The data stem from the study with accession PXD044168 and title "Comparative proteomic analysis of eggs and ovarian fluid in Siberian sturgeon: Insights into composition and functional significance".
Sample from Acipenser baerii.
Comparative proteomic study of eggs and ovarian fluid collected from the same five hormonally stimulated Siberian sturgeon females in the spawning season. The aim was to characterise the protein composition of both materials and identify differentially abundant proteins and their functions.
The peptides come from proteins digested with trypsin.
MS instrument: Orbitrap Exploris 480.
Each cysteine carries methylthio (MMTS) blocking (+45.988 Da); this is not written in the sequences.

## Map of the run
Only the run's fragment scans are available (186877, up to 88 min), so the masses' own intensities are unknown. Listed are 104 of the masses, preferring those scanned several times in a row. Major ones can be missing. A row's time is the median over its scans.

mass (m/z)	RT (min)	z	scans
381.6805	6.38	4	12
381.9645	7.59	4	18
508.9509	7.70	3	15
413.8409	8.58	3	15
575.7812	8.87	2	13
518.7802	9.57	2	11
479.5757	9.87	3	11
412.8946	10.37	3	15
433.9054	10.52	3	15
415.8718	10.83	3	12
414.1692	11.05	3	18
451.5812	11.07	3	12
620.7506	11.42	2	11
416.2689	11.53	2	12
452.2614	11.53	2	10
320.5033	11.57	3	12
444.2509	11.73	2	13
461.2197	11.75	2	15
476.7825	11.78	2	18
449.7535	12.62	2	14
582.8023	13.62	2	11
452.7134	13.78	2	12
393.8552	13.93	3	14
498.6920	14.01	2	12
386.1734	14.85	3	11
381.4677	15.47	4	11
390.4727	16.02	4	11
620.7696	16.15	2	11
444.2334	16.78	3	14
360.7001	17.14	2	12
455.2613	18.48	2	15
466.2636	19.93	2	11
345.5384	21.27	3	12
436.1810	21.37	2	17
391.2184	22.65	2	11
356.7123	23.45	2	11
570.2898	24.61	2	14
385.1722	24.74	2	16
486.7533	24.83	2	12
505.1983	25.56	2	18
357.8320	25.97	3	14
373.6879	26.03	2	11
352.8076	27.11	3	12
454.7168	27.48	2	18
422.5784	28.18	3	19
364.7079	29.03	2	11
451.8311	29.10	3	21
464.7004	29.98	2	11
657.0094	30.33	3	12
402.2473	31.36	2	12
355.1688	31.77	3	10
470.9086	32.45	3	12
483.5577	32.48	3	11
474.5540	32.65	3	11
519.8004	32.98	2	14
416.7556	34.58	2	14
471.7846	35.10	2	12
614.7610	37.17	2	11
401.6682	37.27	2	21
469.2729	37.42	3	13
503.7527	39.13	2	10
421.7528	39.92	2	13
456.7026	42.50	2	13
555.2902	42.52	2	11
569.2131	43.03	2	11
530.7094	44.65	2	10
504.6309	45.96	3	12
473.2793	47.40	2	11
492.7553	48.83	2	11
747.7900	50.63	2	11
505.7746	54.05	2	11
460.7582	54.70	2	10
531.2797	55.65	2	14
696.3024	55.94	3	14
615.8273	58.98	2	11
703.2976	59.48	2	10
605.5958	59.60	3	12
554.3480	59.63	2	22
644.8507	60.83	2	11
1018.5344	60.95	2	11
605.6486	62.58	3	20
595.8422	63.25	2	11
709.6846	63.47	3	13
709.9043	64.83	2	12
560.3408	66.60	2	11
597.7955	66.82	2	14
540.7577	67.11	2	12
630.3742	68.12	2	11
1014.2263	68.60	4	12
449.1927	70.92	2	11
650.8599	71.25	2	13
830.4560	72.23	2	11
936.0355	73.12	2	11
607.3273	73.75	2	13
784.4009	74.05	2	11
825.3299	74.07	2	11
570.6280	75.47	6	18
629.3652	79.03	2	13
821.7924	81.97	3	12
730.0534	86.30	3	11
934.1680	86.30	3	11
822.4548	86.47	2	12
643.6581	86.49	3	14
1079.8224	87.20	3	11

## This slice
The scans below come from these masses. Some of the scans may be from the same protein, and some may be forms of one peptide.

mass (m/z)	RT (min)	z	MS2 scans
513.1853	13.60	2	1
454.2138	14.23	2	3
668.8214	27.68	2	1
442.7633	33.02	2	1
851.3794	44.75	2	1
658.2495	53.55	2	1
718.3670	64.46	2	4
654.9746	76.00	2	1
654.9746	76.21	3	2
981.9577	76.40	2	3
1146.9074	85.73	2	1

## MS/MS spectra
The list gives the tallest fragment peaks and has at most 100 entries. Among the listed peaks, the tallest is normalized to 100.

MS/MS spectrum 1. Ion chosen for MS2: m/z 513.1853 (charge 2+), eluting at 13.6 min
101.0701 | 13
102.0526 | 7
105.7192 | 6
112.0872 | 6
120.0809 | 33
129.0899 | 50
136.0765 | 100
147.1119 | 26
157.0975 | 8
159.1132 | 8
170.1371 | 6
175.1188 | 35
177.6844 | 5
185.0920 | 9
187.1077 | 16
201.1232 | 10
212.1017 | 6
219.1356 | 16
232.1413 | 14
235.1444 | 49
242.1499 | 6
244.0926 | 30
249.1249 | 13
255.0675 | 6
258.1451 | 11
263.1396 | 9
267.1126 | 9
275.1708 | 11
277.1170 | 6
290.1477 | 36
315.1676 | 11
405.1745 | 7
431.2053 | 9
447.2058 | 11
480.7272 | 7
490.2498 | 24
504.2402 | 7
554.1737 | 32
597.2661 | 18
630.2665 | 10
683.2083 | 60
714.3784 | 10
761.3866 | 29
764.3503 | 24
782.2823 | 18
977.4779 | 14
Best match: AGDVECDDR, 0.99
Interpreted peaks: 175.1188 y1 +R, 290.1477 y2 +D, 405.1745 y3 +D, 554.1737 y4 +C, 683.2083 y5 +E, 782.2823 y6 +V, 244.0926 b3 +AGD, 101.0701 a2, 112.0872 R-NH3 immonium

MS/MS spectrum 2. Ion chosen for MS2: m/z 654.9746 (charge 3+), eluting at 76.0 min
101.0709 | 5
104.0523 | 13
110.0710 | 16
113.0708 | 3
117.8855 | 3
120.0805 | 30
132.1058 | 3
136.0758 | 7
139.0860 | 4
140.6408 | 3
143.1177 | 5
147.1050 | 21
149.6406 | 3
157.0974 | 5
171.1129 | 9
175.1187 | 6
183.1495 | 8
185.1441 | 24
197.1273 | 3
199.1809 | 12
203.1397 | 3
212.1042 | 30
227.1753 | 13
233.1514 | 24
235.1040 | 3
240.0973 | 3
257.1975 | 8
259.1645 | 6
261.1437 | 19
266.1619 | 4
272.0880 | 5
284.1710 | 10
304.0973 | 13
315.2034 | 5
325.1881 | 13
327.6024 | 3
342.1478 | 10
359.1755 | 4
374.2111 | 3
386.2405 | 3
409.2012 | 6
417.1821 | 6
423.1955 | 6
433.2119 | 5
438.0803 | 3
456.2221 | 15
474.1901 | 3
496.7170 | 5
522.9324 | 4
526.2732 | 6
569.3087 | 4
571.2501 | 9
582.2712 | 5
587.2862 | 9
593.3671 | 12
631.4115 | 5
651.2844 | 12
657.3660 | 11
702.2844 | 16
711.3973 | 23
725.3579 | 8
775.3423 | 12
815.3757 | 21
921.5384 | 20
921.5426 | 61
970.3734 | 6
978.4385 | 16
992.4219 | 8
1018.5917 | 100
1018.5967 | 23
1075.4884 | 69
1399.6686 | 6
Best match: IGMDFPNLPYLMDGDHK, 0.99
Interpreted peaks: 284.1710 y2 +HK, 456.2221 y4 +GD, 571.2501 y5 +D, 702.2844 y6 +M, 815.3757 y7 +L, 978.4385 y8 +Y, 1075.4884 y9 +P, 1399.6686 y12 +PNL, 171.1129 b2 +IG, 417.1821 b4 +MD, 775.3423 b7 +FPN, 266.1619 y2-H2O, 143.1177 a2, 304.0973 internal-GMD, 325.1881 internal-PNL, 104.0523 M immonium, 110.0710 H immonium, 120.0805 F immonium, 136.0758 Y immonium

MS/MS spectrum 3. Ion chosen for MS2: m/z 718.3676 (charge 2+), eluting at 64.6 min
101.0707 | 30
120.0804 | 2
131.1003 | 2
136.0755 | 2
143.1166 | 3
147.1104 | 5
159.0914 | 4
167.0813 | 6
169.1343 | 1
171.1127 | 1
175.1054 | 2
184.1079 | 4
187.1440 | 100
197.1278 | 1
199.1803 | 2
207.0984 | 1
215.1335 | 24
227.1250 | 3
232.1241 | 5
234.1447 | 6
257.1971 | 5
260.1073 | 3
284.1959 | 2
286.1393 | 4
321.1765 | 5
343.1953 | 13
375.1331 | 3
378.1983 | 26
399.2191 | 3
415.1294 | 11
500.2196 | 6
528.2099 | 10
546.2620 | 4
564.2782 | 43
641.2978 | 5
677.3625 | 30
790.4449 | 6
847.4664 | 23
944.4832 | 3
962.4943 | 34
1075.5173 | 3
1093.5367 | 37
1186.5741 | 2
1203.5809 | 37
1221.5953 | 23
Best match: TIQMDGLLWGSSK, 0.99
Interpreted peaks: 147.1104 y1 +K, 234.1447 y2 +S, 321.1765 y3 +S, 378.1983 y4 +G, 564.2782 y5 +W, 677.3625 y6 +L, 790.4449 y7 +L, 847.4664 y8 +G, 962.4943 y9 +D, 1093.5367 y10 +M, 1221.5953 y11 +Q, 343.1953 b3 +TIQ, 546.2620 y5-H2O, 944.4832 y9-H2O, 1075.5173 y10-H2O, 1203.5809 y11-H2O, 197.1278 b2-H2O, 187.1440 a2, 143.1166 internal-GL-CO, 171.1127 internal-GL, 260.1073 internal-QM, 284.1959 internal-GLL, 286.1393 internal-DGL, 375.1331 internal-QMD, 101.0707 Q immonium, 159.0914 W immonium

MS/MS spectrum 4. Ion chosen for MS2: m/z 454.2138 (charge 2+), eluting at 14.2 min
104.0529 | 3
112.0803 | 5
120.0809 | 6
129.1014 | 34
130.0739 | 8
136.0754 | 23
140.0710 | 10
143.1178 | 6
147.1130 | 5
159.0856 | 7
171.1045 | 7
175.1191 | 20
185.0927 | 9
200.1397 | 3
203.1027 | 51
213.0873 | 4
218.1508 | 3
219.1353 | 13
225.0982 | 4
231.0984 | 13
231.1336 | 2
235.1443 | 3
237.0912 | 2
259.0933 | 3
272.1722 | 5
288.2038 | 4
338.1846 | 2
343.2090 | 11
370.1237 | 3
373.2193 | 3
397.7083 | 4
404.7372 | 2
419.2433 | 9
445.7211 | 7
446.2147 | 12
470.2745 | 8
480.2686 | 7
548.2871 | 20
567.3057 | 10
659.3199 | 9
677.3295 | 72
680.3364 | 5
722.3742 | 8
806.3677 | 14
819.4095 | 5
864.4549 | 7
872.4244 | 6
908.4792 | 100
Best match: TEEEMIR, 0.99
Interpreted peaks: 175.1191 y1 +R, 288.2038 y2 +I, 419.2433 y3 +M, 548.2871 y4 +E, 677.3295 y5 +E, 806.3677 y6 +E, 231.0984 b2 +TE, 659.3199 y5-H2O, 213.0873 b2-H2O, 203.1027 a2, 104.0529 M immonium

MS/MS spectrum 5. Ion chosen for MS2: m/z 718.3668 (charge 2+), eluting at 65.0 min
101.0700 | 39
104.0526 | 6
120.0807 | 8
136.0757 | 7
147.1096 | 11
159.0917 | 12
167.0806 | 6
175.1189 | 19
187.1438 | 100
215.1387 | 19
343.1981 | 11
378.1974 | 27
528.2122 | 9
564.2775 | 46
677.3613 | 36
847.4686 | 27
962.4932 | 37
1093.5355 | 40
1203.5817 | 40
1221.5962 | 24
The same precursor as scan 3 and at about the same time. Shared peaks include that scan's b3, y4, y5, y6, y8, y9, y10 and y11.
Best match: TIQMDGLLWGSSK, 0.99
Interpreted peaks: 378.1974 y4, 564.2775 y5 +W, 677.3613 y6 +L, 847.4686 y8 +GL, 962.4932 y9 +D, 1093.5355 y10 +M, 1221.5962 y11 +Q, 215.1387 b2 +TI, 343.1981 b3 +Q, 1203.5817 y11-H2O, 187.1438 a2, 101.0700 Q immonium, 104.0526 M immonium, 159.0917 W immonium

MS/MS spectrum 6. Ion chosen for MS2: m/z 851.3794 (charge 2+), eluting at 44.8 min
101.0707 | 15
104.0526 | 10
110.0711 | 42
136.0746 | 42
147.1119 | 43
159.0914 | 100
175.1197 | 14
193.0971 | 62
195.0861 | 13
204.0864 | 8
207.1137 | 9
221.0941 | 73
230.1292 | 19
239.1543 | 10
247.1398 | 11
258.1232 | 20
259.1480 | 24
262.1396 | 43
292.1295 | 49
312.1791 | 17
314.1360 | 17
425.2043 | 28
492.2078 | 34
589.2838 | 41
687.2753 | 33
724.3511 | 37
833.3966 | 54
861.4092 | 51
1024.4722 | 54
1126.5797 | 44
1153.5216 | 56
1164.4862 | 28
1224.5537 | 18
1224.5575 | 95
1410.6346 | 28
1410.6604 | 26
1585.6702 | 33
Best match: GYAWAEYHADIYDK, 0.99
Interpreted peaks: 147.1119 y1 +K, 262.1396 y2 +D, 425.2043 y3 +Y, 724.3511 y6 +ADI, 861.4092 y7 +H, 1024.4722 y8 +Y, 1153.5216 y9 +E, 1224.5537 y10 +A, 1410.6346 y11 +W, 221.0941 b2 +GY, 292.1295 b3 +A, 1164.4862 b10, 193.0971 a2, 230.1292 internal-AW-CO, 258.1232 internal-AW, 110.0711 H immonium, 136.0746 Y immonium, 159.0914 W immonium

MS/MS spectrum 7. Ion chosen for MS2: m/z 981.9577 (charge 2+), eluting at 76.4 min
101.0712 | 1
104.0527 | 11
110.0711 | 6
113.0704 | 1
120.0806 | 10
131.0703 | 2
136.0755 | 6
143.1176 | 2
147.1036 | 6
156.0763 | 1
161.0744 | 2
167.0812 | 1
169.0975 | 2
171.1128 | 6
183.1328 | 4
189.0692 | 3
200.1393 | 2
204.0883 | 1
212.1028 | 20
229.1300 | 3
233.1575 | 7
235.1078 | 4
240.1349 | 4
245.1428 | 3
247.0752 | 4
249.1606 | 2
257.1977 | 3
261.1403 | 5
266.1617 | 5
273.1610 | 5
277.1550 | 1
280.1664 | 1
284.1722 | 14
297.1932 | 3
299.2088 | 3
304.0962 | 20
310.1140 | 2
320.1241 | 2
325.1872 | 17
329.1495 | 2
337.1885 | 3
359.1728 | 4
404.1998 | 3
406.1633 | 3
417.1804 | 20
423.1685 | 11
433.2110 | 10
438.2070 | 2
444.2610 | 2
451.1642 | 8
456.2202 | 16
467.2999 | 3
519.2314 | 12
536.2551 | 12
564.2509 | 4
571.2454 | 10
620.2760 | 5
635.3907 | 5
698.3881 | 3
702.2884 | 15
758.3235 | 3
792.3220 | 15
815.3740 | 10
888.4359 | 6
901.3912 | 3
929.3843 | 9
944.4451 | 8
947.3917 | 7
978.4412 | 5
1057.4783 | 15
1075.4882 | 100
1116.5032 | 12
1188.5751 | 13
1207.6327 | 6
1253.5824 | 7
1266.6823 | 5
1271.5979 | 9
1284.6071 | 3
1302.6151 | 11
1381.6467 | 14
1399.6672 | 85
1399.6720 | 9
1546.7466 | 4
Same neutral mass as scan 2, at another charge and at about the same time. Shared peaks include scan 2's y2, y4, y5, y6, y7, y8, y9 and y12.
Best match: IGMDFPNLPYLMDGDHK, 0.99
Interpreted peaks: 284.1722 y2 +HK, 456.2202 y4 +GD, 571.2454 y5 +D, 702.2884 y6 +M, 815.3740 y7 +L, 978.4412 y8 +Y, 1075.4882 y9 +P, 1188.5751 y10 +L, 1302.6151 y11 +N, 1399.6672 y12 +P, 1546.7466 y13 +F, 171.1128 b2 +IG, 417.1804 b4 +MD, 564.2509 b5 +F, 888.4359 b8 +PNL, 266.1617 y2-H2O, 438.2070 y4-H2O, 1057.4783 y9-H2O, 1284.6071 y11-H2O, 1381.6467 y12-H2O, 758.3235 b7-NH3, 143.1176 a2, 536.2551 a5, 161.0744 internal-GM-CO, 189.0692 internal-GM, 212.1028 internal-PN, 247.0752 internal-MD, 249.1606 internal-YL-CO, 277.1550 internal-YL, 304.0962 internal-GMD, 310.1140 internal-GDH, 325.1872 internal-PNL, 359.1728 internal-FPN, 451.1642 internal-GMDF, 620.2760 internal-PYLMD, 698.3881 internal-PNLPYL, 104.0527 M immonium, 110.0711 H immonium, 120.0806 F immonium, 136.0755 Y immonium

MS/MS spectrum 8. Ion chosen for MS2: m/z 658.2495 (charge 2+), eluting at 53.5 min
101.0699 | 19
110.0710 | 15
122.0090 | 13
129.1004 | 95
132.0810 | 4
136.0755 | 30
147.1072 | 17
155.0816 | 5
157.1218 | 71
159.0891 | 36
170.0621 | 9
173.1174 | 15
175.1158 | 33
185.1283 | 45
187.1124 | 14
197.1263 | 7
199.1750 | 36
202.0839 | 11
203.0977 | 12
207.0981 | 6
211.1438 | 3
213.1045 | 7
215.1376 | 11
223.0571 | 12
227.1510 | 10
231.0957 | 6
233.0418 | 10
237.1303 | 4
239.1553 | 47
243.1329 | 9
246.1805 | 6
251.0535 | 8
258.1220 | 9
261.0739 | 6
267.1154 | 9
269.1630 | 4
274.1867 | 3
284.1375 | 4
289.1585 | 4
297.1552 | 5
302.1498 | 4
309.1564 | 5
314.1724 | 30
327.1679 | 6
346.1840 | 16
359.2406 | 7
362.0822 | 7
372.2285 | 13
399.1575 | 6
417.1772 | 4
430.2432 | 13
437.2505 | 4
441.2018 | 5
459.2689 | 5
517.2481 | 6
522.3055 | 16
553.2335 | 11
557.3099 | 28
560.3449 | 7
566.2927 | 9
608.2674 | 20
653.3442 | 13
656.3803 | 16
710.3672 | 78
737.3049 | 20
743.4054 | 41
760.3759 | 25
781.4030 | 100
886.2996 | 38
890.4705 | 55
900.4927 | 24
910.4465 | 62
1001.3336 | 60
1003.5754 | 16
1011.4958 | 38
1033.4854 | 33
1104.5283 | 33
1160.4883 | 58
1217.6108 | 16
Best match: GGSLDCECIGGGR, 0.90
Interpreted peaks: 175.1158 y1 +R, 289.1585 y3 +GG, 346.1840 y4 +G, 459.2689 y5 +I, 608.2674 y6 +C, 737.3049 y7 +E, 886.2996 y8 +C, 1001.3336 y9 +D, 202.0839 b3 +GGS, 297.1552 b4-H2O
Likely interfering peptide: LLGSQEELASWGHEYVR [z=3] - 274.1867 y2, 437.2505 y3, 566.2927 y4, 760.3759 y6, 1033.4854 y8, 1104.5283 y9, 1217.6108 y10

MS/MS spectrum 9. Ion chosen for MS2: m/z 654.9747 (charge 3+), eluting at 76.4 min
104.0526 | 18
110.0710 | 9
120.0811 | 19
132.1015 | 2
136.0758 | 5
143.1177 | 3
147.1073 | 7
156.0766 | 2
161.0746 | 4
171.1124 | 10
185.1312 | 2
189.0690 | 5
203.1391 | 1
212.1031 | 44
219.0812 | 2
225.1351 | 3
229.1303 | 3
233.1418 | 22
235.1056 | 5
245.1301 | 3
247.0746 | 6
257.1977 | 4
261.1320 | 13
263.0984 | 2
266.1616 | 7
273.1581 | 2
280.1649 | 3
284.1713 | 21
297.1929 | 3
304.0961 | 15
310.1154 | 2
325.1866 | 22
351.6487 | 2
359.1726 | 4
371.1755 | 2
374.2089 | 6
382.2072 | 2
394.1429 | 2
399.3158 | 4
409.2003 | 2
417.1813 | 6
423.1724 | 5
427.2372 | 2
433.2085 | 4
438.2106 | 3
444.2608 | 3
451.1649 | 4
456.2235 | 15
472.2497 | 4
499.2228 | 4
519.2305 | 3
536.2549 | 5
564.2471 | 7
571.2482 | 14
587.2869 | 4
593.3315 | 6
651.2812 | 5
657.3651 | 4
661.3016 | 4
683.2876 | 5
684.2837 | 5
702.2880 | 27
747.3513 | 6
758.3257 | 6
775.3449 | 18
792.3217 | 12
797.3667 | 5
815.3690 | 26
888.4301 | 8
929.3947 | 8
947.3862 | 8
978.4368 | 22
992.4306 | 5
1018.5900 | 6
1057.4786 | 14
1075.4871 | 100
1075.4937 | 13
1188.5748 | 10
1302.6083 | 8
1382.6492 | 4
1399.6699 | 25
The same precursor as scan 2 and at about the same time. The peaks in common include that scan's y2, y4, y5, y6, y7, y8, y9 and y12.
Best match: IGMDFPNLPYLMDGDHK, 0.99
Interpreted peaks: 284.1713 y2 +HK, 456.2235 y4 +GD, 571.2482 y5 +D, 702.2880 y6 +M, 351.6487 y6++, 815.3690 y7 +L, 978.4368 y8 +Y, 1075.4871 y9 +P, 1188.5748 y10 +L, 1302.6083 y11 +N, 1399.6699 y12 +P, 171.1124 b2 +IG, 417.1813 b4 +MD, 564.2471 b5 +F, 661.3016 b6 +P, 775.3449 b7 +N, 888.4301 b8 +L, 266.1616 y2-H2O, 438.2106 y4-H2O, 684.2837 y6-H2O, 797.3667 y7-H2O, 1057.4786 y9-H2O, 1382.6492 y12-NH3, 758.3257 b7-NH3, 143.1177 a2, 536.2549 a5, 747.3513 a7, 161.0746 internal-GM-CO, 189.0690 internal-GM, 212.1031 internal-PN, 219.0812 internal-MD-CO, 245.1301 internal-FP, 247.0746 internal-MD, 304.0961 internal-GMD, 310.1154 internal-GDH, 325.1866 internal-PNL, 359.1726 internal-FPN, 374.2089 internal-LPY, 394.1429 internal-MDF, 451.1649 internal-GMDF, 104.0526 M immonium, 110.0710 H immonium, 120.0811 F immonium, 136.0758 Y immonium

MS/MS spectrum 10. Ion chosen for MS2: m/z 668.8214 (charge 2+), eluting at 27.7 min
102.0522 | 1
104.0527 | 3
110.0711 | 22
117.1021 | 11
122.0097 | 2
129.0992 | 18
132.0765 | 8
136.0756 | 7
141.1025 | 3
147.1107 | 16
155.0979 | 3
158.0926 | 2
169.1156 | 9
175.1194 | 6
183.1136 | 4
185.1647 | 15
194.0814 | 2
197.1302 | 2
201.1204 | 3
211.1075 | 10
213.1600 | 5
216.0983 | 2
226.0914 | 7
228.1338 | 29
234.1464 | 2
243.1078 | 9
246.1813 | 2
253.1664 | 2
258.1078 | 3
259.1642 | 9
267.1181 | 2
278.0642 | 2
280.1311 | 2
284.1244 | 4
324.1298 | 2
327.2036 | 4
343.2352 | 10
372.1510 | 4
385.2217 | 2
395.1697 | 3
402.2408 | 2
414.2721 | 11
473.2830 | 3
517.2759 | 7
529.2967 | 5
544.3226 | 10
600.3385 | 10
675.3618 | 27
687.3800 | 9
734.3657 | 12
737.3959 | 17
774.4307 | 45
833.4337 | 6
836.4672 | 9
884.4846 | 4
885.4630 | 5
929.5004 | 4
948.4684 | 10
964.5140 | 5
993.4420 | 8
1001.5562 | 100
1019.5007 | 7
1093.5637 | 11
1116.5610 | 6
Best match: YGPADVADATAASK, 0.90
Interpreted peaks: 147.1107 y1 +K, 234.1464 y2 +S, 734.3657 y8, 833.4337 y9 +V, 948.4684 y10 +D, 1019.5007 y11 +A, 1116.5610 y12 +P, 136.0756 Y immonium

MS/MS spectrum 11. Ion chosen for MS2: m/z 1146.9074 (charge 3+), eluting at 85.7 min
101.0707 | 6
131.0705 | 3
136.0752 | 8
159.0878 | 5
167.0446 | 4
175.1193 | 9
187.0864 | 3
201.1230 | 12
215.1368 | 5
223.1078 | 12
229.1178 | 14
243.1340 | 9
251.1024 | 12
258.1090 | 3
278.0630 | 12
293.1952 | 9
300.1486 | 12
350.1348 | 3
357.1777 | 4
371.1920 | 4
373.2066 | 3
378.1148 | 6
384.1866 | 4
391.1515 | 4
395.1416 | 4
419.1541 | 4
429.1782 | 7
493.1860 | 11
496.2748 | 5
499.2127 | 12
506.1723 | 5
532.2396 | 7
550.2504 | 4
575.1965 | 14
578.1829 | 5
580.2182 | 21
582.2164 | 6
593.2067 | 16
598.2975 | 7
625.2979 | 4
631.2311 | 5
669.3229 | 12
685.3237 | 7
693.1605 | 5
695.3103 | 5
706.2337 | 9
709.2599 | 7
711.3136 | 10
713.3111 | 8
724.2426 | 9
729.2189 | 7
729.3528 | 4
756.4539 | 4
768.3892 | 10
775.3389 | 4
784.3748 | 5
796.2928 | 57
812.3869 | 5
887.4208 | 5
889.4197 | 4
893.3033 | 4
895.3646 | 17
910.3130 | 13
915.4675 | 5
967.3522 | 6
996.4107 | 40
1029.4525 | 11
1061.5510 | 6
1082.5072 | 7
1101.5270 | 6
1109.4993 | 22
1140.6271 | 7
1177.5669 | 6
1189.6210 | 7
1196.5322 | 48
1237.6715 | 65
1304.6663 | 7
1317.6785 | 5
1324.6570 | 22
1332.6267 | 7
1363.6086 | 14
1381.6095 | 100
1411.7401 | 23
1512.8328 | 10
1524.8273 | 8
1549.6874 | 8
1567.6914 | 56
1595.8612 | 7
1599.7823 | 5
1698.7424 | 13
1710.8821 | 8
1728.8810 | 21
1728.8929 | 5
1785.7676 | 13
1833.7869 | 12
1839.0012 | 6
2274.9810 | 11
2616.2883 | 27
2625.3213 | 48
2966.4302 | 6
Best match: SYIEGYVPSQADVAVFDALSSPPSAELFHALR isolated at M+2, 0.90
Interpreted peaks: 175.1193 y1 +R, 756.4539 y6, 1140.6271 y10, 1237.6715 y11 +P, 1411.7401 y13 +SS, 1524.8273 y14 +L, 1595.8612 y15 +A, 1710.8821 y16 +D, 2625.3213 y25, 251.1024 b2 +SY, 550.2504 b5 +IEG, 713.3111 b6 +Y, 812.3869 b7 +V, 1304.6663 y25-NH3++, 532.2396 b5-H2O, 695.3103 b6-H2O, 1177.5669 b11-H2O, 223.1078 a2, 685.3237 a6, 350.1348 internal-EGY, 357.1777 internal-ADVA, 384.1866 internal-PSQA, 499.2127 internal-PSQAD, 101.0707 Q immonium, 136.0752 Y immonium

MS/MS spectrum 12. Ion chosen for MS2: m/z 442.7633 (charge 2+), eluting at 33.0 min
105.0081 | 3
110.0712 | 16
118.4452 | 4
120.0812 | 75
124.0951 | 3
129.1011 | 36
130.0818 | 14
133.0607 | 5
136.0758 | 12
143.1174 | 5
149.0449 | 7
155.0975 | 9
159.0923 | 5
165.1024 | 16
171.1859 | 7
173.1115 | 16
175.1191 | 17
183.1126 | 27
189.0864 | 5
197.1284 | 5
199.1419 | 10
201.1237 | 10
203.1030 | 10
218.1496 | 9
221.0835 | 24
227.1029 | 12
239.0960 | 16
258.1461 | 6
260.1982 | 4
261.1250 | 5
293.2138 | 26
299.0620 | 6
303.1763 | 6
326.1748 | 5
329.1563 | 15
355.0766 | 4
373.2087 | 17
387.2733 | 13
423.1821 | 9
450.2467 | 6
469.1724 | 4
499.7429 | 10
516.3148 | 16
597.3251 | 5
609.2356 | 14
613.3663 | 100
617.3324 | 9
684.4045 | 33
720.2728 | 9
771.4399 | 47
Best match: LSAPEVLR, 0.99
Interpreted peaks: 175.1191 y1 +R, 387.2733 y3 +VL, 516.3148 y4 +E, 613.3663 y5 +P, 684.4045 y6 +A, 771.4399 y7 +S, 201.1237 b2 +LS, 597.3251 b6, 183.1126 b2-H2O

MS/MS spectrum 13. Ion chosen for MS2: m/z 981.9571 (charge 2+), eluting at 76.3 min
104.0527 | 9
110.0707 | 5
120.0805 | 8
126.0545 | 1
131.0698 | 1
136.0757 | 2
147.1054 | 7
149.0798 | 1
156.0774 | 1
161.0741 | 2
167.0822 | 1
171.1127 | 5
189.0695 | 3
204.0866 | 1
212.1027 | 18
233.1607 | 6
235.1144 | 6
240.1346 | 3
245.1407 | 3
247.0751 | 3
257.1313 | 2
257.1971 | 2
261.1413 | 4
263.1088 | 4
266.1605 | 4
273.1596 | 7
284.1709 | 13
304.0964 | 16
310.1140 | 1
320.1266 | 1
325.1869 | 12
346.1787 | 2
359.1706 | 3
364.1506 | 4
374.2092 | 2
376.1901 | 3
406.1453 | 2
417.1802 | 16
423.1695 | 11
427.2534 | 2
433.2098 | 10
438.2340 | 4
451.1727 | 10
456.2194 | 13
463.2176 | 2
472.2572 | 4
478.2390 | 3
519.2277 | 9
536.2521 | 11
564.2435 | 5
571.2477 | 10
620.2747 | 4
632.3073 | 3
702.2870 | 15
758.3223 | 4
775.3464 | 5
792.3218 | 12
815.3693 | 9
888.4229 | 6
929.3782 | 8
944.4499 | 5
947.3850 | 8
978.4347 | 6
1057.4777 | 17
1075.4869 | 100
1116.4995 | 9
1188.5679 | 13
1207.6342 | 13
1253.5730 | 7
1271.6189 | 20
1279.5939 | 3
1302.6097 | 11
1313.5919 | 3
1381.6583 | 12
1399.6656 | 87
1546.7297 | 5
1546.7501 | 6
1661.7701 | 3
The same precursor as scan 7 and at about the same time. Shared peaks include that scan's y6, y7, y8, y9, y10, y11, y12 and y13.
Best match: IGMDFPNLPYLMDGDHK, 0.99
Interpreted peaks: 284.1709 y2 +HK, 456.2194 y4 +GD, 571.2477 y5 +D, 702.2870 y6 +M, 815.3693 y7 +L, 978.4347 y8 +Y, 1075.4869 y9 +P, 1188.5679 y10 +L, 1302.6097 y11 +N, 1399.6656 y12 +P, 1546.7297 y13 +F, 1661.7701 y14 +D, 171.1127 b2 +IG, 417.1802 b4 +MD, 564.2435 b5 +F, 775.3464 b7 +PN, 888.4229 b8 +L, 266.1605 y2-H2O, 1057.4777 y9-H2O, 1381.6583 y12-H2O, 758.3223 b7-NH3, 536.2521 a5, 161.0741 internal-GM-CO, 189.0695 internal-GM, 212.1027 internal-PN, 247.0751 internal-MD, 304.0964 internal-GMD, 310.1140 internal-GDH, 325.1869 internal-PNL, 359.1706 internal-FPN, 374.2092 internal-LPY, 472.2572 internal-FPNL, 620.2747 internal-PYLMD, 104.0527 M immonium, 110.0707 H immonium, 120.0805 F immonium, 136.0757 Y immonium

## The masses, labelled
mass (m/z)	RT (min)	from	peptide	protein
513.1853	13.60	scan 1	AGDVECDDR	Histone acetyltransferase KAT7 (A0A444TZU8)
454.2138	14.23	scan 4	TEEEMIR	GSTM3
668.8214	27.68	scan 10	YGPADVADATAASK	Elongation factor 1-beta (A0A444UAC6)
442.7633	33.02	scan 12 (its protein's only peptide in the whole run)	LSAPEVLR	slc44a2 (rests on one peptide)
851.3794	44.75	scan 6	GYAWAEYHADIYDK	PHPT1
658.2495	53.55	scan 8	GGSLDCECIGGGR	PHPT1
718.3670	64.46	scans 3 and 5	TIQMDGLLWGSSK	Elongation factor 1-beta (A0A444UAC6)
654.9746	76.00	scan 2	IGMDFPNLPYLMDGDHK	GSTM3
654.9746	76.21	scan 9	IGMDFPNLPYLMDGDHK	GSTM3
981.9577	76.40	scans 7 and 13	IGMDFPNLPYLMDGDHK	GSTM3
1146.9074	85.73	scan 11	SYIEGYVPSQADVAVFDALSSPPSAELFHALR isolated at M+2	Elongation factor 1-beta (A0A444UAC6)

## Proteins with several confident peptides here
- Scans 2, 4, 7, 9 and 13: 2 peptides of glutathione transferase (GSTM3, A0AAD8CIZ8, Acipenser oxyrinchus). These scans cover residues 53-69 and 90-96 of its 220 residues.
- Scans 3, 5, 10 and 11: 3 peptides of Elongation factor 1-beta (EOD39_1561, A0A444UAC6, Acipenser ruthenus). These scans cover residues 23-54, 79-92 and 163-175 of its 224 residues.
- Scans 6 and 8: 2 peptides of 14 kDa phosphohistidine phosphatase (PHPT1, A0AAD8CRJ7, Acipenser oxyrinchus). These scans cover residues 77-90 and 98-110 of its 157 residues.